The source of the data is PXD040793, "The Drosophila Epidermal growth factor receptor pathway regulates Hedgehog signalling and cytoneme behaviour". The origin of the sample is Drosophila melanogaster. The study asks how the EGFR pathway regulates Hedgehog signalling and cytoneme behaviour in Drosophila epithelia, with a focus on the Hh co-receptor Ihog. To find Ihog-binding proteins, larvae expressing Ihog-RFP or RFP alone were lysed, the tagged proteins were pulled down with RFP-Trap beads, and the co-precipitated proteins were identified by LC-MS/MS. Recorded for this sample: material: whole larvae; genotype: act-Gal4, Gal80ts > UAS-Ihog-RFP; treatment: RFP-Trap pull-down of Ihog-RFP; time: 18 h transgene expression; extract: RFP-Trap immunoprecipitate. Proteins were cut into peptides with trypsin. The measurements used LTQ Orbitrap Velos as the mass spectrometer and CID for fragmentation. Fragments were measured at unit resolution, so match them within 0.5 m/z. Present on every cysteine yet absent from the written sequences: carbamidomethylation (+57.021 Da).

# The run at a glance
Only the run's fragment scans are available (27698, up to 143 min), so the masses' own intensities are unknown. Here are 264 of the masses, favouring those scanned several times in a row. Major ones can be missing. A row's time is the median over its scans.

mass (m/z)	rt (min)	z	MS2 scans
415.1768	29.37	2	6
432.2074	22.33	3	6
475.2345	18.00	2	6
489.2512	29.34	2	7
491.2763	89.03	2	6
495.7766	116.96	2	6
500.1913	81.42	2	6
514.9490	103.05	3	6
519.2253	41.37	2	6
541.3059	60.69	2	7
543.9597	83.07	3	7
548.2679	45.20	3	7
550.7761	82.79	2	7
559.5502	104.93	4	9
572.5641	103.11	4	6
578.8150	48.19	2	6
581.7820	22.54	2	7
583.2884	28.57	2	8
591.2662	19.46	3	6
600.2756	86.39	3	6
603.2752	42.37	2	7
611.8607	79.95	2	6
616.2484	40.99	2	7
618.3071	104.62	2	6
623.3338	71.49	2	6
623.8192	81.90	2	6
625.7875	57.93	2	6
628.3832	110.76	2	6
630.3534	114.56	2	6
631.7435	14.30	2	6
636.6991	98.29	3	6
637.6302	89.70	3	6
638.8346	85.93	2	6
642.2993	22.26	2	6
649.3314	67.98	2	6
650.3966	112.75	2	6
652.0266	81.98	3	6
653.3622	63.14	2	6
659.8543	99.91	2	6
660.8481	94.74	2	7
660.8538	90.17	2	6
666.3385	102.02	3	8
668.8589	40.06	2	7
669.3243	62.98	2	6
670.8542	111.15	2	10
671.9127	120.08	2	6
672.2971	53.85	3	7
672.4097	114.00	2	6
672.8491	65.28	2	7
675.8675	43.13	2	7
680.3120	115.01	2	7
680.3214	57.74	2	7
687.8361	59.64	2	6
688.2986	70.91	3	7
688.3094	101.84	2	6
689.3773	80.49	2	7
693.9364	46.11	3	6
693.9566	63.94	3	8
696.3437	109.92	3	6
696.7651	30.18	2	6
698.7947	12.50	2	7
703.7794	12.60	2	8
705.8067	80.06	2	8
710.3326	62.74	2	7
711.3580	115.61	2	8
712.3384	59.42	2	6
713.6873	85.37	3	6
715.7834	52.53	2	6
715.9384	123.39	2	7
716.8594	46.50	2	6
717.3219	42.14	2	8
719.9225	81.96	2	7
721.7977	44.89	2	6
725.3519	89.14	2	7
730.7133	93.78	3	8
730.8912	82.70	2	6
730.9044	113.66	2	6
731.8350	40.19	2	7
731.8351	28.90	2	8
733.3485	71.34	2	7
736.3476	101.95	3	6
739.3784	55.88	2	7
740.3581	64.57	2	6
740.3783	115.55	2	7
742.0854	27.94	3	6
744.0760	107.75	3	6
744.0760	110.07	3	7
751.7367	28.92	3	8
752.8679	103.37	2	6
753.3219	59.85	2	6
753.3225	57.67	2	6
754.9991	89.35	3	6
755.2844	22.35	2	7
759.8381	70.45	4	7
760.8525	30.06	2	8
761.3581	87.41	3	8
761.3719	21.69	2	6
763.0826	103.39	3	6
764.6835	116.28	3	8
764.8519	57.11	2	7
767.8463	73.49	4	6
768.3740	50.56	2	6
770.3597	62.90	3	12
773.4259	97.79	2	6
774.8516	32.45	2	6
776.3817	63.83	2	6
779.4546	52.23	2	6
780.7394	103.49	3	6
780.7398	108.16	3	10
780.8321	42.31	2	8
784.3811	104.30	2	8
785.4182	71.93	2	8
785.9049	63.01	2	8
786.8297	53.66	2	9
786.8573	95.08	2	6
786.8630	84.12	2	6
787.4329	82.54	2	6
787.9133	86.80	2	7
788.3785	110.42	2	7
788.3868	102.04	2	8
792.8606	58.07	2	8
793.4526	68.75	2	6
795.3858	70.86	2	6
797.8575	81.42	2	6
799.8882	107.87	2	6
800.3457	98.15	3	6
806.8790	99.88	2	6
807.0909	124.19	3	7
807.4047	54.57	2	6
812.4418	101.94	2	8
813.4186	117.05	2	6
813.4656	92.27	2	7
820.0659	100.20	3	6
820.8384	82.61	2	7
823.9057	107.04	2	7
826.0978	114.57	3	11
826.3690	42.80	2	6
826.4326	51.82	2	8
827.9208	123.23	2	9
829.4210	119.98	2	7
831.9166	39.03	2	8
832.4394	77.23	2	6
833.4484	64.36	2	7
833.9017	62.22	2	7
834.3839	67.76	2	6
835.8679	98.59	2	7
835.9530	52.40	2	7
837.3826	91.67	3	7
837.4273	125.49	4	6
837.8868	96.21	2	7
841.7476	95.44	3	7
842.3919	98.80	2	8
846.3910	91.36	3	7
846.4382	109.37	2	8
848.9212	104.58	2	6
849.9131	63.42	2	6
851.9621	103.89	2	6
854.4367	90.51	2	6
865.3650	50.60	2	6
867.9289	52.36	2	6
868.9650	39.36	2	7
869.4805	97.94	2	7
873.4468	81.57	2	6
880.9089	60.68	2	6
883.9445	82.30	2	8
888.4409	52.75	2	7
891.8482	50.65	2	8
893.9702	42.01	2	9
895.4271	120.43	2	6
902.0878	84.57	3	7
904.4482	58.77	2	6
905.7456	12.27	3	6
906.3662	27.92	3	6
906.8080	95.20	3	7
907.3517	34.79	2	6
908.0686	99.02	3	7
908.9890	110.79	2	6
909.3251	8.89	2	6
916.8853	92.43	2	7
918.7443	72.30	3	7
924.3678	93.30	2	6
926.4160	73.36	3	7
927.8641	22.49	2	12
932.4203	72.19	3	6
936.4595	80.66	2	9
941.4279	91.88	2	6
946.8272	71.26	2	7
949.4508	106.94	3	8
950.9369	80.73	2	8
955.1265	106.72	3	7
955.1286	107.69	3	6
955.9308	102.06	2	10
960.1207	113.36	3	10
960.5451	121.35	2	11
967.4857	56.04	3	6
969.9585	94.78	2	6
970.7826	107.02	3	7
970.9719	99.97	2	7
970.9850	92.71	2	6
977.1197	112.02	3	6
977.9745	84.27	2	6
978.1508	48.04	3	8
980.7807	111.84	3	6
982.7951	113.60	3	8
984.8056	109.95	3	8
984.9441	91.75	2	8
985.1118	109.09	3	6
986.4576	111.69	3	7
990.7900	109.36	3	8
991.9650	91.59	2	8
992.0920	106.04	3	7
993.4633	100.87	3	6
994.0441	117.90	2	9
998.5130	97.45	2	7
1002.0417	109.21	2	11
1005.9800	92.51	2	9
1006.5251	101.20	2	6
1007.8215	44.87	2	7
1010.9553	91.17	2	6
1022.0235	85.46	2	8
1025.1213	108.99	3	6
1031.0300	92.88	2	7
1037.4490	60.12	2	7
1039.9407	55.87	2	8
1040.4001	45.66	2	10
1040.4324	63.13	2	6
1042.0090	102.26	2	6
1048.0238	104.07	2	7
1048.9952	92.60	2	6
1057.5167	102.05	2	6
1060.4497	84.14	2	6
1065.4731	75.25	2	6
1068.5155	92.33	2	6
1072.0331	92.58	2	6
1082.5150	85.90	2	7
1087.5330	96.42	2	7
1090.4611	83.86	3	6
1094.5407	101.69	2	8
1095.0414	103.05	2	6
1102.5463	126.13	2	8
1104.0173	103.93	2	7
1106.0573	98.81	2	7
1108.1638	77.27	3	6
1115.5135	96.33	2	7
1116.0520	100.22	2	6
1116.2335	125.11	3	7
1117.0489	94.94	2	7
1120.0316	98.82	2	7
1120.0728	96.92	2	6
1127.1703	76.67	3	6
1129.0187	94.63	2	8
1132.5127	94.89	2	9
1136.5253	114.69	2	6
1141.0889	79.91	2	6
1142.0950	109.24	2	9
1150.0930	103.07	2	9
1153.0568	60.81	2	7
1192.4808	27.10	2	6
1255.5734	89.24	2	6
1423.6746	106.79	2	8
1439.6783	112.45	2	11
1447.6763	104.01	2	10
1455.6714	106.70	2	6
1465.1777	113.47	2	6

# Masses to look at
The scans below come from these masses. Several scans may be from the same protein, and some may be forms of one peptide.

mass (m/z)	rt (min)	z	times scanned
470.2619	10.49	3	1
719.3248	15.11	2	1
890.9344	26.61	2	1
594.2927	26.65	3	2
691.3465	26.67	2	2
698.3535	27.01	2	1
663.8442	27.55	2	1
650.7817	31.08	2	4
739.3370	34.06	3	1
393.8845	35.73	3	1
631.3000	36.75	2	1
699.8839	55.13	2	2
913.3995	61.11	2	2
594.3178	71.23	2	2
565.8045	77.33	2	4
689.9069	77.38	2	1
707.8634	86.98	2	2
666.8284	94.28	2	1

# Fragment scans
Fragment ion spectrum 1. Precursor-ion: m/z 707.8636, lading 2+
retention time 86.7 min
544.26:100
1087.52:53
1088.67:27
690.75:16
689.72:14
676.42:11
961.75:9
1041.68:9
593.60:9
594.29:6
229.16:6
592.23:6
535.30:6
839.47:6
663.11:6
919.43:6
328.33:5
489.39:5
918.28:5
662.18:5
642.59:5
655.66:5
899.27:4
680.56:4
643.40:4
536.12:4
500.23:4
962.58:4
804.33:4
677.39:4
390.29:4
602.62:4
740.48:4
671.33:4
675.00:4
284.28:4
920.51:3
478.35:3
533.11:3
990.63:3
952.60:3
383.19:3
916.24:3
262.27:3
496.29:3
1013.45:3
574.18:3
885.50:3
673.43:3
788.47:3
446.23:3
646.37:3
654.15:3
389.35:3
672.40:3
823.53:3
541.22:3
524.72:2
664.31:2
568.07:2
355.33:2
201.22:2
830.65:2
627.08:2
What it could be:
1. DLVPADVLNSESR, 99%
Protein: Serpin 4 (Spn42Da, Q7K8Y5)
Peak assignments: 229.16 [b2], 262.27 [y2], 496.29 [b5], 544.26 [y10++], 592.23 [y5], 593.60 [y11++], 804.33 [y7], 823.53 [b8], 1087.52 [y10], 1088.67 [y10 13C]

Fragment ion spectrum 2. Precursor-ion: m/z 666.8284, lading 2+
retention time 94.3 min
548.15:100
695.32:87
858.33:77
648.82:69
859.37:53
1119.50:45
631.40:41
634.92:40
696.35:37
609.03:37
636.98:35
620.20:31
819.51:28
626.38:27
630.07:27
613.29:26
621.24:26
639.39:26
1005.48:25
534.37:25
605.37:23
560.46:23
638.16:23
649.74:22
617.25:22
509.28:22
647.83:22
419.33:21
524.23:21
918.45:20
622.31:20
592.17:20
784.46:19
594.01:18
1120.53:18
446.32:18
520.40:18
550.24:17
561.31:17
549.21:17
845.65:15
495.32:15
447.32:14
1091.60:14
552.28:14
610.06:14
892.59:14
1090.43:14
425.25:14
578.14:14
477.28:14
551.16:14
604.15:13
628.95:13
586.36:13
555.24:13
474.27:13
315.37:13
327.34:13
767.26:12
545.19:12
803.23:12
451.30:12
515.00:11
What it could be:
1. VLNFYFPSCGK selected as M+1, 99%
Protein: ATP-binding cassette sub-family F member 2 (Dmel\CG9281, Q9VXR5)
Peak assignments: 446.32 [a4], 451.30 [y4], 474.27 [b4], 548.15 [y5], 549.21 [y5 13C], 560.46 [y9++], 695.32 [y6], 696.35 [y6 13C], 784.46 [b6], 858.33 [y7], 859.37 [y7 13C], 1005.48 [y8], 1119.50 [y9], 1120.53 [y9 13C]

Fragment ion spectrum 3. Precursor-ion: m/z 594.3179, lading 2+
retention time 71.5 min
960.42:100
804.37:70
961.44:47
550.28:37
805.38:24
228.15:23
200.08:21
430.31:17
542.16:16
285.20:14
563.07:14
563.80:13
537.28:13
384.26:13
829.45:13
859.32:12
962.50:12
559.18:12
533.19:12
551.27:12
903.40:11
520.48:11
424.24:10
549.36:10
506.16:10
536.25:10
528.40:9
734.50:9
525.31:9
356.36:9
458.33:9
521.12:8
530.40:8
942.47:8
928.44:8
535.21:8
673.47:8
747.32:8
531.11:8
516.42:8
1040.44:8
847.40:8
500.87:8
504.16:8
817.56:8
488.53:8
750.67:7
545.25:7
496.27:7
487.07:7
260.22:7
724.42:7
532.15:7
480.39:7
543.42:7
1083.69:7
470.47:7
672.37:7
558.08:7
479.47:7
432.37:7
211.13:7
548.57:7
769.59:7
What it could be:
1. NIGVGSDIGDLK, 99%
Protein: non-specific serine/threonine protein kinase (GckIII, Q8IGS1)
Peak assignments: 200.08 [a2], 211.13 [b2-NH3], 228.15 [b2], 260.22 [y2], 285.20 [b3], 356.36 [a4], 384.26 [b4], 424.24 [b5-NH3], 432.37 [y4], 537.28 [y11++], 545.25 [y5], 747.32 [y7], 804.37 [y8], 805.38 [y8 13C], 903.40 [y9], 928.44 [b10], 942.47 [y10-H2O], 960.42 [y10], 961.44 [y10 13C]

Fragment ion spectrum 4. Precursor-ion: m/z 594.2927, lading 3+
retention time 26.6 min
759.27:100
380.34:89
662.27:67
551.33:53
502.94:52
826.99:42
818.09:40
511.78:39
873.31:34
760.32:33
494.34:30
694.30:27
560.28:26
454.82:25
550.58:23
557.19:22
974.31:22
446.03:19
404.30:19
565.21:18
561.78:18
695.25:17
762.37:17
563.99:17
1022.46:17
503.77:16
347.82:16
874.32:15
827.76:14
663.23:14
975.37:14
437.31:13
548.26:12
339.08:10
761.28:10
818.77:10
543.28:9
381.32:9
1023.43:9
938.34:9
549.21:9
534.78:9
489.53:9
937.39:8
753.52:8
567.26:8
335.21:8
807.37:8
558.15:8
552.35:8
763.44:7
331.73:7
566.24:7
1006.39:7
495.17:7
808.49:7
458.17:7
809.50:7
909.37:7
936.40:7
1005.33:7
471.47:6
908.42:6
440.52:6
What it could be:
1. KEAEVHLTNPPTECR, 99%
Protein: MIP26751p (E0R971)
Peak assignments: 331.73 [y5++], 335.21 [y2], 347.82 [b6++], 380.34 [y6++], 404.30 [b7++], 437.31 [y7++], 454.82 [b8++], 458.17 [b4], 511.78 [b9++], 551.33 [b10-H2O++], 557.19 [b5], 558.15 [b5 13C], 560.28 [b10++], 565.21 [y4], 566.24 [y4 13C], 662.27 [y5], 663.23 [y5 13C], 694.30 [b6], 759.27 [y6], 760.32 [y6 13C], 762.37 [y13++], 807.37 [b7], 826.99 [y14++], 873.31 [y7], 874.32 [y7 13C], 908.42 [b8], 974.31 [y8], 975.37 [y8 13C], 1022.46 [b9], 1023.43 [b9 13C]

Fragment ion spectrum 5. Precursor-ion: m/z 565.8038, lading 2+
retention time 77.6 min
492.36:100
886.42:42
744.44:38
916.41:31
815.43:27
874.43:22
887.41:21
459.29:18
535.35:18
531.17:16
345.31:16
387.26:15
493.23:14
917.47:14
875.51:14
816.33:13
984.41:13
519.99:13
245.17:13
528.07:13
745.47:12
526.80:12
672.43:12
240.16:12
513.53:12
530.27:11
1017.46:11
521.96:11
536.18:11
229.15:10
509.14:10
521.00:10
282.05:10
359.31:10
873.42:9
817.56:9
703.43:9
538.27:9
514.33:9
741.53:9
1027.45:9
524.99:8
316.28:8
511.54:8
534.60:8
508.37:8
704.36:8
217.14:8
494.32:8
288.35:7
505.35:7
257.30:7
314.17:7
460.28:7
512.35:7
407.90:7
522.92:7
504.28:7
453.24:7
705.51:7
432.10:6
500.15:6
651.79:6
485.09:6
What it could be:
1. FPAAWVNPTK, 99%
Protein: Probable 6-phosphogluconolactonase (Pgls, Q9VZ64)
Peak assignments: 217.14 [a2], 245.17 [b2], 316.28 [b3], 345.31 [y3], 359.31 [a4], 387.26 [b4], 459.29 [y4], 460.28 [y4 13C], 492.36 [y9++], 672.43 [b6], 744.44 [y6], 745.47 [y6 13C], 815.43 [y7], 816.33 [y7 13C], 886.42 [y8], 887.41 [y8 13C], 984.41 [b9]

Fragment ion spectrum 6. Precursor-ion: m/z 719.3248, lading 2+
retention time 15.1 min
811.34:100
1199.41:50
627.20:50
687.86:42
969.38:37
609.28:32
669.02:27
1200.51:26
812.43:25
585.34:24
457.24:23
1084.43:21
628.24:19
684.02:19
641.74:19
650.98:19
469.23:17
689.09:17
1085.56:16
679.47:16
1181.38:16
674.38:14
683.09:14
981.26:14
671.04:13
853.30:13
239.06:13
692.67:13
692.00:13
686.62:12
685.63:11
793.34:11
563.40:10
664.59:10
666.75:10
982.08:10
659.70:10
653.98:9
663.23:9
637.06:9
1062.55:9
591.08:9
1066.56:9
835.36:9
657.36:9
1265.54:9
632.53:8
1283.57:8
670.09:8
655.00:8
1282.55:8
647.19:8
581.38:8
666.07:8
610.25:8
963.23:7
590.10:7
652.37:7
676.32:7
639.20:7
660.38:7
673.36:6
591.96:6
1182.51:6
What it could be:
1. THDDGTPEKPFGH, 99%
Protein: 60S ribosomal protein L27 (RpL27, Q9VBN5)
Peak assignments: 239.06 [b2], 457.24 [y4], 469.23 [b4], 585.34 [y5], 609.28 [b6-H2O], 610.25 [b6-H2O 13C], 627.20 [b6], 628.24 [b6 13C], 669.02 [y12++], 793.34 [y7-H2O], 811.34 [y7], 812.43 [y7 13C], 835.36 [b8-H2O], 853.30 [b8], 963.23 [b9-H2O], 969.38 [y9], 981.26 [b9], 982.08 [b9 13C], 1084.43 [y10], 1085.56 [y10 13C], 1181.38 [y11-H2O], 1199.41 [y11], 1200.51 [y11 13C], 1265.54 [b12-NH3], 1282.55 [b12]

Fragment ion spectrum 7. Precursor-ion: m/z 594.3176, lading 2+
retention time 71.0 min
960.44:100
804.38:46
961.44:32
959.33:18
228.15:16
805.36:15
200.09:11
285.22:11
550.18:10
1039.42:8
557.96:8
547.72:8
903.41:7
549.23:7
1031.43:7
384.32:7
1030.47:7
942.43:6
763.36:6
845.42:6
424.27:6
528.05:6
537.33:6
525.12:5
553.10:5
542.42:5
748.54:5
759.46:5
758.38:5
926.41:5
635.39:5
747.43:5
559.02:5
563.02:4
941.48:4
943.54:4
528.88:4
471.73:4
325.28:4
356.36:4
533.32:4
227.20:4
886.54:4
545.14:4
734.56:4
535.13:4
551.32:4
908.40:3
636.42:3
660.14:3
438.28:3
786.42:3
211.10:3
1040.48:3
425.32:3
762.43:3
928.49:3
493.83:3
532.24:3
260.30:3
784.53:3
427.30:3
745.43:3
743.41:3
Same precursor as scan 3 and at about the same time. The peaks in common include that scan's b3, b4, b10, y2, y7, y8, y9 and y10.
What it could be:
1. NIGVGSDIGDLK, 99%
Protein: non-specific serine/threonine protein kinase (GckIII, Q8IGS1)
Peak assignments: 200.09 [a2], 211.10 [b2-NH3], 228.15 [b2], 260.30 [y2], 285.22 [b3], 384.32 [b4], 424.27 [b5-NH3], 747.43 [y7], 786.42 [y8-H2O], 804.38 [y8], 805.36 [y8 13C], 903.41 [y9], 928.49 [b10], 942.43 [y10-H2O], 960.44 [y10], 961.44 [y10 13C]

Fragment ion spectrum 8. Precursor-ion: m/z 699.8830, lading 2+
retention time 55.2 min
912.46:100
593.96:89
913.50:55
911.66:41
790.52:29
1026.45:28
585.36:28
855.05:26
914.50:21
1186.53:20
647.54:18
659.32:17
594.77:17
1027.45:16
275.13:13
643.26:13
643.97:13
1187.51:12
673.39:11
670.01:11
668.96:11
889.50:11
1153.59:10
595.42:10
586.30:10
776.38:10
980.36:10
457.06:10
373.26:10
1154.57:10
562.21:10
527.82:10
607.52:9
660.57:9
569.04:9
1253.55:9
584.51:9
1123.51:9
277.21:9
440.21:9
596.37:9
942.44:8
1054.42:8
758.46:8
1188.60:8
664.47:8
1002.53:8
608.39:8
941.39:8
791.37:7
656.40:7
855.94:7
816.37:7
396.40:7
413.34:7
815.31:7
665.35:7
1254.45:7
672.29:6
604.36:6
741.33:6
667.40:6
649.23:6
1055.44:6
What it could be:
1. LVCNPGYHIVVK, 99%
Protein: MIP26751p (E0R971)
Peak assignments: 373.26 [b3], 440.21 [y4-H2O], 457.06 [y8++], 527.82 [b9++], 593.96 [y10++], 595.42 [y5], 643.26 [y11++], 741.33 [y6-NH3], 758.46 [y6], 815.31 [y7], 912.46 [y8], 913.50 [y8 13C], 941.39 [b8], 1026.45 [y9], 1027.45 [y9 13C], 1054.42 [b9], 1055.44 [b9 13C], 1153.59 [b10], 1186.53 [y10], 1187.51 [y10 13C]

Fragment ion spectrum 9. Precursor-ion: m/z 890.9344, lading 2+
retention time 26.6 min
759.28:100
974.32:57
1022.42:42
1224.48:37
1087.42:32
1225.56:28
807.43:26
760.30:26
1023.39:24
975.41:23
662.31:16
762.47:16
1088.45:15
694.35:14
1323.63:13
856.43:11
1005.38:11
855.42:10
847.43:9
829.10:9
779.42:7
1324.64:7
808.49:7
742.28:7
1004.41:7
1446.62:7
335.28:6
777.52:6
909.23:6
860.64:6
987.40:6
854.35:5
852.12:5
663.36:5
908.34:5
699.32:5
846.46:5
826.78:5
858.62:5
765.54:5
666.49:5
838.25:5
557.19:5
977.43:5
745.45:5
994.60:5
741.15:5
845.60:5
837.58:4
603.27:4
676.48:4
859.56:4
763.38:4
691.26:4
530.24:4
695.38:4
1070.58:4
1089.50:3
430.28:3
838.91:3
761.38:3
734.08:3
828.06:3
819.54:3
The same neutral mass as scan 4, at another charge and at about the same time. The peaks in common include that scan's b8, b9, y2, y5, y6, y8, y13++ and y14++.
What it could be:
1. KEAEVHLTNPPTECR, 99%
Protein: MIP26751p (E0R971)
Peak assignments: 335.28 [y2], 430.28 [a4], 557.19 [b5], 662.31 [y5], 663.36 [y5 13C], 676.48 [b6-H2O], 694.35 [b6], 695.38 [b6 13C], 742.28 [y6-NH3], 759.28 [y6], 760.30 [y6 13C], 762.47 [y13++], 779.42 [a7], 807.43 [b7], 808.49 [b7 13C], 826.78 [y14++], 855.42 [y7-H2O], 856.43 [y7-NH3], 908.34 [b8], 974.32 [y8], 975.41 [y8 13C], 1004.41 [b9-H2O], 1005.38 [b9-NH3], 1022.42 [b9], 1023.39 [b9 13C], 1070.58 [y9-NH3], 1087.42 [y9], 1088.45 [y9 13C], 1224.48 [y10], 1225.56 [y10 13C], 1323.63 [y11], 1324.64 [y11 13C], 1446.62 [b13]

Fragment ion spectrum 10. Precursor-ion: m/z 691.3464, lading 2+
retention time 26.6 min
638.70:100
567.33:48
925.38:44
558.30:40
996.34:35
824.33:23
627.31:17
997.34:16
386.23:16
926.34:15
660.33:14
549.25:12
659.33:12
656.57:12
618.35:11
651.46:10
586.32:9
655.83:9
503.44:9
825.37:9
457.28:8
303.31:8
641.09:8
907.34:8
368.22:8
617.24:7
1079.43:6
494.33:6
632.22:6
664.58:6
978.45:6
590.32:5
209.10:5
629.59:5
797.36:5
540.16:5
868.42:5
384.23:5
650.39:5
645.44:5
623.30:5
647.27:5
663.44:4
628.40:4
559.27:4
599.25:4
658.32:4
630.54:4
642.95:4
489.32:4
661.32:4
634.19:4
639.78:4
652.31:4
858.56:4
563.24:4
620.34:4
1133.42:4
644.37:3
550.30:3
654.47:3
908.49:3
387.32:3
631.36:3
What it could be:
1. TFHATFSTADRK, 99%
Protein: Probable enoyl-CoA hydratase, mitochondrial (Echs1, Q7JR58)
Peak assignments: 303.31 [y2], 368.22 [b3-H2O], 386.23 [b3], 387.32 [b3 13C], 457.28 [b4], 489.32 [y4], 558.30 [b5], 559.27 [b5 13C], 567.33 [y10++], 590.32 [y5], 618.35 [b11++], 641.09 [y11++], 659.33 [y6-H2O], 660.33 [y6-NH3], 661.32 [y6-NH3 13C], 824.33 [y7], 825.37 [y7 13C], 925.38 [y8], 926.34 [y8 13C], 978.45 [y9-H2O], 996.34 [y9], 997.34 [y9 13C], 1079.43 [b10]

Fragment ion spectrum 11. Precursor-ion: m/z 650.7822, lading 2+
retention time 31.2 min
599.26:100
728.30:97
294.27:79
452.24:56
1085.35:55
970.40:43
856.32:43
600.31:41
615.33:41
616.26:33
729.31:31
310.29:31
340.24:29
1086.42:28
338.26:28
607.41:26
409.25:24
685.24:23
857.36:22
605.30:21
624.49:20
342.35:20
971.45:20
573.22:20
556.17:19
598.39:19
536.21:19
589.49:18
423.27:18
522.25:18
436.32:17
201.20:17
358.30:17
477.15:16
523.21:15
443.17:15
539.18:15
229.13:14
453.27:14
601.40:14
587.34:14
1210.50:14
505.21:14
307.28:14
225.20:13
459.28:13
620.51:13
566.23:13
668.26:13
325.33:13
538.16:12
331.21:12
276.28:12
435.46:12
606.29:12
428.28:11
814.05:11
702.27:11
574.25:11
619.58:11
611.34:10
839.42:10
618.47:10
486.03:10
What it could be:
1. TNDNQEFNYR, 99%
Protein: RE62495p (SmydA-9, Q8SYH2)
Peak assignments: 331.21 [b3], 338.26 [y2], 452.24 [y3], 453.27 [y3 13C], 556.17 [b5-NH3], 573.22 [b5], 599.26 [y4], 600.31 [y4 13C], 685.24 [b6-NH3], 702.27 [b6], 728.30 [y5], 729.31 [y5 13C], 856.32 [y6], 857.36 [y6 13C], 970.40 [y7], 971.45 [y7 13C], 1085.35 [y8], 1086.42 [y8 13C]

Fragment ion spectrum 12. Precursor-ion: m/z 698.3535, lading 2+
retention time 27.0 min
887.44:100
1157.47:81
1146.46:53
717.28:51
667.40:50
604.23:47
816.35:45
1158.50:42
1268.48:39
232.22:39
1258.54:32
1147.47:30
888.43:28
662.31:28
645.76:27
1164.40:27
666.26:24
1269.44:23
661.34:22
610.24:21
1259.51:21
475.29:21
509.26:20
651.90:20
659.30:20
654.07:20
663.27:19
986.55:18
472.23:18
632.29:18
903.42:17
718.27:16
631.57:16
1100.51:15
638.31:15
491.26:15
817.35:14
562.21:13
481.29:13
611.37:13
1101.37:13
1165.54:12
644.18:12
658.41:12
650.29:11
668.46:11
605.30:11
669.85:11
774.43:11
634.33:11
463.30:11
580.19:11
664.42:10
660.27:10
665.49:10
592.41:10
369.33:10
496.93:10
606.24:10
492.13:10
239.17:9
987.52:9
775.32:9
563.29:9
What it could be:
1. HTGNVAVLEQDGR, 99%
Protein: GH17661p (Targ2, Q961L8)
Peak assignments: 232.22 [y2], 239.17 [b2], 475.29 [y4], 481.29 [a5], 491.26 [b5-H2O], 509.26 [b5], 562.21 [b6-H2O], 580.19 [b6], 604.23 [y5], 605.30 [y5 13C], 661.34 [b7-H2O], 662.31 [b7-NH3], 717.28 [y6], 718.27 [y6 13C], 774.43 [b8-H2O], 816.35 [y7], 817.35 [y7 13C], 887.44 [y8], 888.43 [y8 13C], 903.42 [b9-H2O], 986.55 [y9], 987.52 [y9 13C], 1100.51 [y10], 1101.37 [y10 13C], 1146.46 [b11-H2O], 1157.47 [y11], 1158.50 [y11 13C], 1164.40 [b11], 1165.54 [b11 13C], 1258.54 [y12], 1259.51 [y12 13C]

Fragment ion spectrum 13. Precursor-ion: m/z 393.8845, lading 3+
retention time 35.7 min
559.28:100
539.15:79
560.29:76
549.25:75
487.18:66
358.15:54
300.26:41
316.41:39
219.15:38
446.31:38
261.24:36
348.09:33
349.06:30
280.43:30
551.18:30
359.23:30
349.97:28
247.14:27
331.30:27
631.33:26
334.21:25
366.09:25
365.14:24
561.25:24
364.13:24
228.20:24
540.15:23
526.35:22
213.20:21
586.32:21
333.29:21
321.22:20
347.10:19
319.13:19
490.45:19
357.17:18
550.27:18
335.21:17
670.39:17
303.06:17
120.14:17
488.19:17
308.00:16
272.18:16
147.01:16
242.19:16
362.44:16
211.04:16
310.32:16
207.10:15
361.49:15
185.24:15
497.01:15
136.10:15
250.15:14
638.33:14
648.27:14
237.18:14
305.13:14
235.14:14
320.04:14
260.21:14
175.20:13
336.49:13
What it could be:
1. KLSGYANDLAK, 95%
Protein: Ferritin light chain (Fer2LCH, Q9VA83)
Peak assignments: 136.10 [imm(Y)], 147.01 [y1], 242.19 [b2], 316.41 [y6++], 331.30 [y3], 446.31 [y4], 526.35 [y10++], 549.25 [b5], 550.27 [b5 13C], 631.33 [y6]

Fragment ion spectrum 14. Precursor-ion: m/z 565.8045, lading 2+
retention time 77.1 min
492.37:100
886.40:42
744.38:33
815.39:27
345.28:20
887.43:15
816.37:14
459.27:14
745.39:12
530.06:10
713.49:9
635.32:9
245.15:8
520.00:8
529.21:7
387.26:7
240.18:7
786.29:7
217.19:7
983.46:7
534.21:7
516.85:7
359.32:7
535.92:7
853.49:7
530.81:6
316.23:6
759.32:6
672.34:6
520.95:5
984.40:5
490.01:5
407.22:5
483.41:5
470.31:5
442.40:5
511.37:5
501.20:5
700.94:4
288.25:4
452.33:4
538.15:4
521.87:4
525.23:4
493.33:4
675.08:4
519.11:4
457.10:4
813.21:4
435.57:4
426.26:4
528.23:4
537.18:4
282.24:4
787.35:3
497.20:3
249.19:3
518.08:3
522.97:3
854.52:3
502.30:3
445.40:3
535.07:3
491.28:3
Same precursor as scan 5 and at about the same time. The peaks in common include that scan's b4, b6, y3, y4, y6, y7, y8 and y9++.
What it could be:
1. FPAAWVNPTK, 99%
Protein: Probable 6-phosphogluconolactonase (Pgls, Q9VZ64)
Peak assignments: 217.19 [a2], 245.15 [b2], 288.25 [a3], 316.23 [b3], 345.28 [y3], 387.26 [b4], 459.27 [y4], 492.37 [y9++], 672.34 [b6], 744.38 [y6], 745.39 [y6 13C], 786.29 [b7], 787.35 [b7 13C], 815.39 [y7], 816.37 [y7 13C], 886.40 [y8], 887.43 [y8 13C], 983.46 [y9]

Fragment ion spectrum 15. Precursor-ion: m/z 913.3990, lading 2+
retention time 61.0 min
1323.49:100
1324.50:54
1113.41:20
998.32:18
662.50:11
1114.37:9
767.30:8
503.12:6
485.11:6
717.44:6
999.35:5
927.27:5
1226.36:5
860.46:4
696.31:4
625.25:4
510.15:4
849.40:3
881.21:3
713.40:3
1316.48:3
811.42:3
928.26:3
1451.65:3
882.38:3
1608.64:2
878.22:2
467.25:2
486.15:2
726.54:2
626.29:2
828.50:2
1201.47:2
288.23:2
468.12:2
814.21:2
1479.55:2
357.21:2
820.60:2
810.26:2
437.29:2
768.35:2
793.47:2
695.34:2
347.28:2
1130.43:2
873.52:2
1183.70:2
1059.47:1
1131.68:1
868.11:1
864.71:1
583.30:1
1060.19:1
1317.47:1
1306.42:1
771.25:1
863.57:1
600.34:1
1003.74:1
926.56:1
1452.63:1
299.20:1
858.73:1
What it could be:
1. ADTSQPLDACAADYEAK, 99%
Protein: Probable 6-phosphogluconolactonase (Pgls, Q9VZ64)
Peak assignments: 485.11 [b5-H2O], 503.12 [b5], 510.15 [y4], 625.25 [y5], 626.29 [y5 13C], 662.50 [y12++], 713.40 [b7], 717.44 [y13-H2O++], 726.54 [y13++], 767.30 [y7], 768.35 [y7 13C], 828.50 [b8], 881.21 [b9-H2O], 927.27 [y8], 928.26 [y8 13C], 998.32 [y9], 999.35 [y9 13C], 1113.41 [y10], 1114.37 [y10 13C], 1130.43 [b11], 1201.47 [b12], 1226.36 [y11], 1316.48 [b13], 1317.47 [b13 13C], 1323.49 [y12], 1324.50 [y12 13C], 1479.55 [b14], 1608.64 [b15]

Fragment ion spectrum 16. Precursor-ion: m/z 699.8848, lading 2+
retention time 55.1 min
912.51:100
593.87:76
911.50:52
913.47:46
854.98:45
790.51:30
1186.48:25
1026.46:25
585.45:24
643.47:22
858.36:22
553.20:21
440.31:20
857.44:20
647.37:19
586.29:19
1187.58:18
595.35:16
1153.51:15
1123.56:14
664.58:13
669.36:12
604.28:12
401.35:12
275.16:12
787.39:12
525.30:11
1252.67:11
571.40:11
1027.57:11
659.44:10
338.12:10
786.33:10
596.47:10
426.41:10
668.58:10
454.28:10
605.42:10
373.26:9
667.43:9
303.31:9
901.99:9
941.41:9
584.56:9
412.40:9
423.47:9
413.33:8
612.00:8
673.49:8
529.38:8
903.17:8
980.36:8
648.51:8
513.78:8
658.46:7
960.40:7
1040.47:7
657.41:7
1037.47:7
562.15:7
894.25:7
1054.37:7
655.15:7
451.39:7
The same precursor as scan 8 and at about the same time. The peaks in common include scan 8's b9, b10, y5, y8, y9, y10, y10++ and y11++.
What it could be:
1. LVCNPGYHIVVK, 99%
Protein: MIP26751p (E0R971)
Peak assignments: 373.26 [b3], 440.31 [y4-H2O], 513.78 [y9++], 593.87 [y10++], 595.35 [y5], 643.47 [y11++], 786.33 [b7-H2O], 912.51 [y8], 913.47 [y8 13C], 941.41 [b8], 1026.46 [y9], 1027.57 [y9 13C], 1037.47 [b9-NH3], 1054.37 [b9], 1153.51 [b10], 1186.48 [y10], 1187.58 [y10 13C], 1252.67 [b11]

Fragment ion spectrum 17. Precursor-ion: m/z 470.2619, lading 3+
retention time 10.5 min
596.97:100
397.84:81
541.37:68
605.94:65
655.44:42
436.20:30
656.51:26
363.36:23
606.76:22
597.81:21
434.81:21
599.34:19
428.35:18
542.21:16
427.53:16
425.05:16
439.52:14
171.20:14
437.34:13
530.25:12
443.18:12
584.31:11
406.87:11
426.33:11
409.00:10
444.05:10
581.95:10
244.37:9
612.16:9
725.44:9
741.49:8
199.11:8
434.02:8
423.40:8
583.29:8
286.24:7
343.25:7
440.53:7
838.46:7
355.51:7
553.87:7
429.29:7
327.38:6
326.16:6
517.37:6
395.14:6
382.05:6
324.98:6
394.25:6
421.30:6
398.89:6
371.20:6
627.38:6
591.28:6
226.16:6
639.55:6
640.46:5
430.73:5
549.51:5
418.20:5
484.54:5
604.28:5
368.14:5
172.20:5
What it could be:
1. VVEPEKKPEEPK, 99%
Protein: Muscle-specific protein 300 kDa, isoform G (Msp300, M9MRJ4)
Peak assignments: 171.20 [a2], 199.11 [b2], 226.16 [y2-H2O], 244.37 [y2], 425.05 [b4], 428.35 [y7++], 541.37 [y9++], 583.29 [b10++], 596.97 [y10-H2O++], 599.34 [y5], 605.94 [y10++], 655.44 [y11++]

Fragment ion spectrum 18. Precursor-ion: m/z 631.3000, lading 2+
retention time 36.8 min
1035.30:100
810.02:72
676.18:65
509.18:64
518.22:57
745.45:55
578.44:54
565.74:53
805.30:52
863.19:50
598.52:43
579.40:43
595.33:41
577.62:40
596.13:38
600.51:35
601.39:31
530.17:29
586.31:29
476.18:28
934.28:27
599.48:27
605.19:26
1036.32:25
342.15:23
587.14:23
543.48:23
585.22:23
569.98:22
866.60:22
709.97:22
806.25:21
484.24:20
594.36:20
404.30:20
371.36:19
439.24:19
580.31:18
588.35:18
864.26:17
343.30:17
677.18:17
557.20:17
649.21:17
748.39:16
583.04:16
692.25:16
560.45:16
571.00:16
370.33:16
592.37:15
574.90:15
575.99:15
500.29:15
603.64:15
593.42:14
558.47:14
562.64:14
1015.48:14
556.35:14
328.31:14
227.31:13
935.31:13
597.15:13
What it could be:
1. LLTEEAEDADR, 99%
Protein: Probable ATP-dependent RNA helicase DDX55 homolog (CG9630, Q9VHU1)
Peak assignments: 328.31 [b3], 439.24 [b4-H2O], 476.18 [y4], 518.22 [y9++], 574.90 [y10++], 586.31 [b5], 605.19 [y5], 676.18 [y6], 677.18 [y6 13C], 805.30 [y7], 806.25 [y7 13C], 934.28 [y8], 935.31 [y8 13C], 1035.30 [y9], 1036.32 [y9 13C]

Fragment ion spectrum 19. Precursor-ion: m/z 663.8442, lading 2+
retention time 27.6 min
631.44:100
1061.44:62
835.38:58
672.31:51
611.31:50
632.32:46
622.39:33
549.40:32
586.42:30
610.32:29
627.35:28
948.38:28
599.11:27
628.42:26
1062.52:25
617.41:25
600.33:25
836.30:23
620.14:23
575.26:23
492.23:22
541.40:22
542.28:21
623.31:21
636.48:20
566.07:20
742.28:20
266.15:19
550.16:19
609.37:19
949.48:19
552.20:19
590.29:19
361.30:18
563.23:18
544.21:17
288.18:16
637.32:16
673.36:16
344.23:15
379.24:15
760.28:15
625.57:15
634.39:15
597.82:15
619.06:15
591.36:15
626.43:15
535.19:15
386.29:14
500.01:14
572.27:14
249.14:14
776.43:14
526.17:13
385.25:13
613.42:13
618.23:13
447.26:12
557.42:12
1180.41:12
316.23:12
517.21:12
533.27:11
What it could be:
1. HQLLYPGDQQK, 99%
Protein: IP06524p (Dmel\CG12811, Q9VH37)
Peak assignments: 249.14 [b2-NH3], 266.15 [b2], 288.18 [y5++], 379.24 [b3], 385.25 [y3-H2O], 492.23 [b4], 575.26 [y5], 586.42 [y10-H2O++], 627.35 [a5], 672.31 [y6], 673.36 [y6 13C], 835.38 [y7], 836.30 [y7 13C], 948.38 [y8], 949.48 [y8 13C], 1061.44 [y9], 1062.52 [y9 13C]

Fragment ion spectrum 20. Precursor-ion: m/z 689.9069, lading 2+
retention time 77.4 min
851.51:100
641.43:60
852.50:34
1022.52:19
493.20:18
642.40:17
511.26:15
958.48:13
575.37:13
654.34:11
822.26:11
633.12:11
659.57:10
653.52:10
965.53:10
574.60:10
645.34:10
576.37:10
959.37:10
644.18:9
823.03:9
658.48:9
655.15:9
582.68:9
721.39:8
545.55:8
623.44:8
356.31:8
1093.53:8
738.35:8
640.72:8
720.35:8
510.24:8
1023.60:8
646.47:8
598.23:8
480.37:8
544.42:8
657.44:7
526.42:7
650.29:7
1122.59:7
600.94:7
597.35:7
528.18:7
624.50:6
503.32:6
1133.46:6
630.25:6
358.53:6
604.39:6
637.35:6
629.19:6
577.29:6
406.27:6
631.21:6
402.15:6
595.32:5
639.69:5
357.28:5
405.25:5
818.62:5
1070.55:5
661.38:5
What it could be:
1. LTAAGNPLPGIQVK, 99%
Protein: RE54693p (Acsx5, Q9VGC5)
Peak assignments: 356.31 [y3-H2O], 510.24 [b6-H2O], 511.26 [b6-NH3], 526.42 [y5-H2O], 528.18 [b6], 544.42 [y5], 597.35 [a7], 623.44 [y6-H2O], 641.43 [y6], 642.40 [y6 13C], 720.35 [b8-H2O], 721.39 [b8-NH3], 738.35 [b8], 851.51 [y8], 852.50 [y8 13C], 965.53 [y9], 1022.52 [y10], 1023.60 [y10 13C], 1093.53 [y11], 1133.46 [b12]

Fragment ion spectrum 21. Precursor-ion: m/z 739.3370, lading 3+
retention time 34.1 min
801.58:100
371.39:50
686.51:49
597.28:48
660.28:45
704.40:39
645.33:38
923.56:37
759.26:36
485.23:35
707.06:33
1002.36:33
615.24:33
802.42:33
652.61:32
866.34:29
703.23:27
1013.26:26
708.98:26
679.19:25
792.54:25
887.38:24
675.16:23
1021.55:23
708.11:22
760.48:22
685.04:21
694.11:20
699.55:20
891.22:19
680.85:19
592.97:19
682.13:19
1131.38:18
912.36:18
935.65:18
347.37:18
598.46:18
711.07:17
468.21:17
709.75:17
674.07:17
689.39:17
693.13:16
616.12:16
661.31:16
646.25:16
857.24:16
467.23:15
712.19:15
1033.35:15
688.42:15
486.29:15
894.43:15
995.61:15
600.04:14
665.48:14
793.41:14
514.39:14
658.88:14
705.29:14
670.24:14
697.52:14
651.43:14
What it could be:
1. EDKLEPEATGGSDQNCNPVR, 99%
Protein: Midkine and pleiotrophin 2, isoform D (miple2, M9PDI0)
Peak assignments: 371.39 [y3], 467.23 [y4-H2O], 468.21 [b4-H2O or y4-NH3], 485.23 [y4], 597.28 [b5-H2O], 598.46 [b5-H2O 13C], 615.24 [b5], 616.12 [b5 13C], 645.33 [y5], 646.25 [y5 13C], 652.61 [y12++], 665.48 [b13++], 688.42 [y13++], 759.26 [y6], 801.58 [y15++], 866.34 [b16++ or y16++], 887.38 [y7], 912.36 [b8], 923.56 [b17++], 1002.36 [y8], 1021.55 [b19++]

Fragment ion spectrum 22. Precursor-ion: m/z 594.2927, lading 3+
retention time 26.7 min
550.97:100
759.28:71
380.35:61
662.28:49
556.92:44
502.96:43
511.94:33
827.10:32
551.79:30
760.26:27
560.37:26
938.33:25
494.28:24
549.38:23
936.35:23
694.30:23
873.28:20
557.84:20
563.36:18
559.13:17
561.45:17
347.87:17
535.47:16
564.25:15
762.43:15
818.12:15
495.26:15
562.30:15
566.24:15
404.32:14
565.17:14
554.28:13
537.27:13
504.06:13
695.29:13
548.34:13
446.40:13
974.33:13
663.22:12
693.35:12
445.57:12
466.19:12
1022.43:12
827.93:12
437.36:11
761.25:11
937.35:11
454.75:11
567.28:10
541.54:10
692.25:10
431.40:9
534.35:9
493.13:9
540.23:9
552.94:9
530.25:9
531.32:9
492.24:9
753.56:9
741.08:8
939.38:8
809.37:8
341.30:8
The same precursor as scan 4 and at about the same time. The peaks in common include scan 4's y5, y6, y6++, y7, y7++, y8, y13++ and y14++.
What it could be:
1. KEAEVHLTNPPTECR, 99%
Protein: MIP26751p (E0R971)
Peak assignments: 347.87 [b6++], 380.35 [y6++], 404.32 [b7++], 437.36 [y7++], 454.75 [b8++], 511.94 [b9++], 540.23 [b5-NH3], 560.37 [b10++], 565.17 [y4], 662.28 [y5], 663.22 [y5 13C], 694.30 [b6], 695.29 [b6 13C], 759.28 [y6], 760.26 [y6 13C], 762.43 [y13++], 827.10 [y14++], 873.28 [y7], 974.33 [y8], 1022.43 [b9]

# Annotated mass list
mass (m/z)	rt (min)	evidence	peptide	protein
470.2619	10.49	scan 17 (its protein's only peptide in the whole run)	VVEPEKKPEEPK	Msp300 (rests on one peptide)
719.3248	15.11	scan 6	THDDGTPEKPFGH	RpL27
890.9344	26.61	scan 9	KEAEVHLTNPPTECR	MIP26751p (E0R971)
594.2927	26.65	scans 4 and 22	KEAEVHLTNPPTECR	MIP26751p (E0R971)
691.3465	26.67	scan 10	TFHATFSTADRK	Echs1
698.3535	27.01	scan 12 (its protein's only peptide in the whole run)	HTGNVAVLEQDGR	Targ2 (rests on one peptide)
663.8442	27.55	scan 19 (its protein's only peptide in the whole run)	HQLLYPGDQQK	IP06524p (Q9VH37) (rests on one peptide)
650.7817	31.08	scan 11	TNDNQEFNYR	SmydA-9
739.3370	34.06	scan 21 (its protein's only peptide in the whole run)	EDKLEPEATGGSDQNCNPVR	miple2 (rests on one peptide)
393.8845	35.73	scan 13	KLSGYANDLAK	Fer2LCH
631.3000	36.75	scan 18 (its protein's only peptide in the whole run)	LLTEEAEDADR	CG9630 (rests on one peptide)
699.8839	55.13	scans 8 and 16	LVCNPGYHIVVK	MIP26751p (E0R971)
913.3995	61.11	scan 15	ADTSQPLDACAADYEAK	Pgls
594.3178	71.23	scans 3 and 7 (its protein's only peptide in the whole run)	NIGVGSDIGDLK	GckIII (rests on one peptide)
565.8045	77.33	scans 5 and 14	FPAAWVNPTK	Pgls
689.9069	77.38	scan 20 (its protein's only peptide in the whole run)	LTAAGNPLPGIQVK	Acsx5 (rests on one peptide)
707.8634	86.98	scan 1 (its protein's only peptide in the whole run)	DLVPADVLNSESR	Spn42Da (rests on one peptide)
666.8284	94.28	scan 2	VLNFYFPSCGK selected as M+1	ATP-binding cassette sub-family F member 2 (Q9VXR5)

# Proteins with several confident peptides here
- Scans 4, 8, 9, 16 and 22: 2 peptides of MIP26751p (E0R971). These scans cover residues 25-51 of its 256 residues.
- Scans 5, 14 and 15: 2 peptides of Probable 6-phosphogluconolactonase (Pgls, Q9VZ64). These scans cover residues 109-125 and 215-224 of its 243 residues.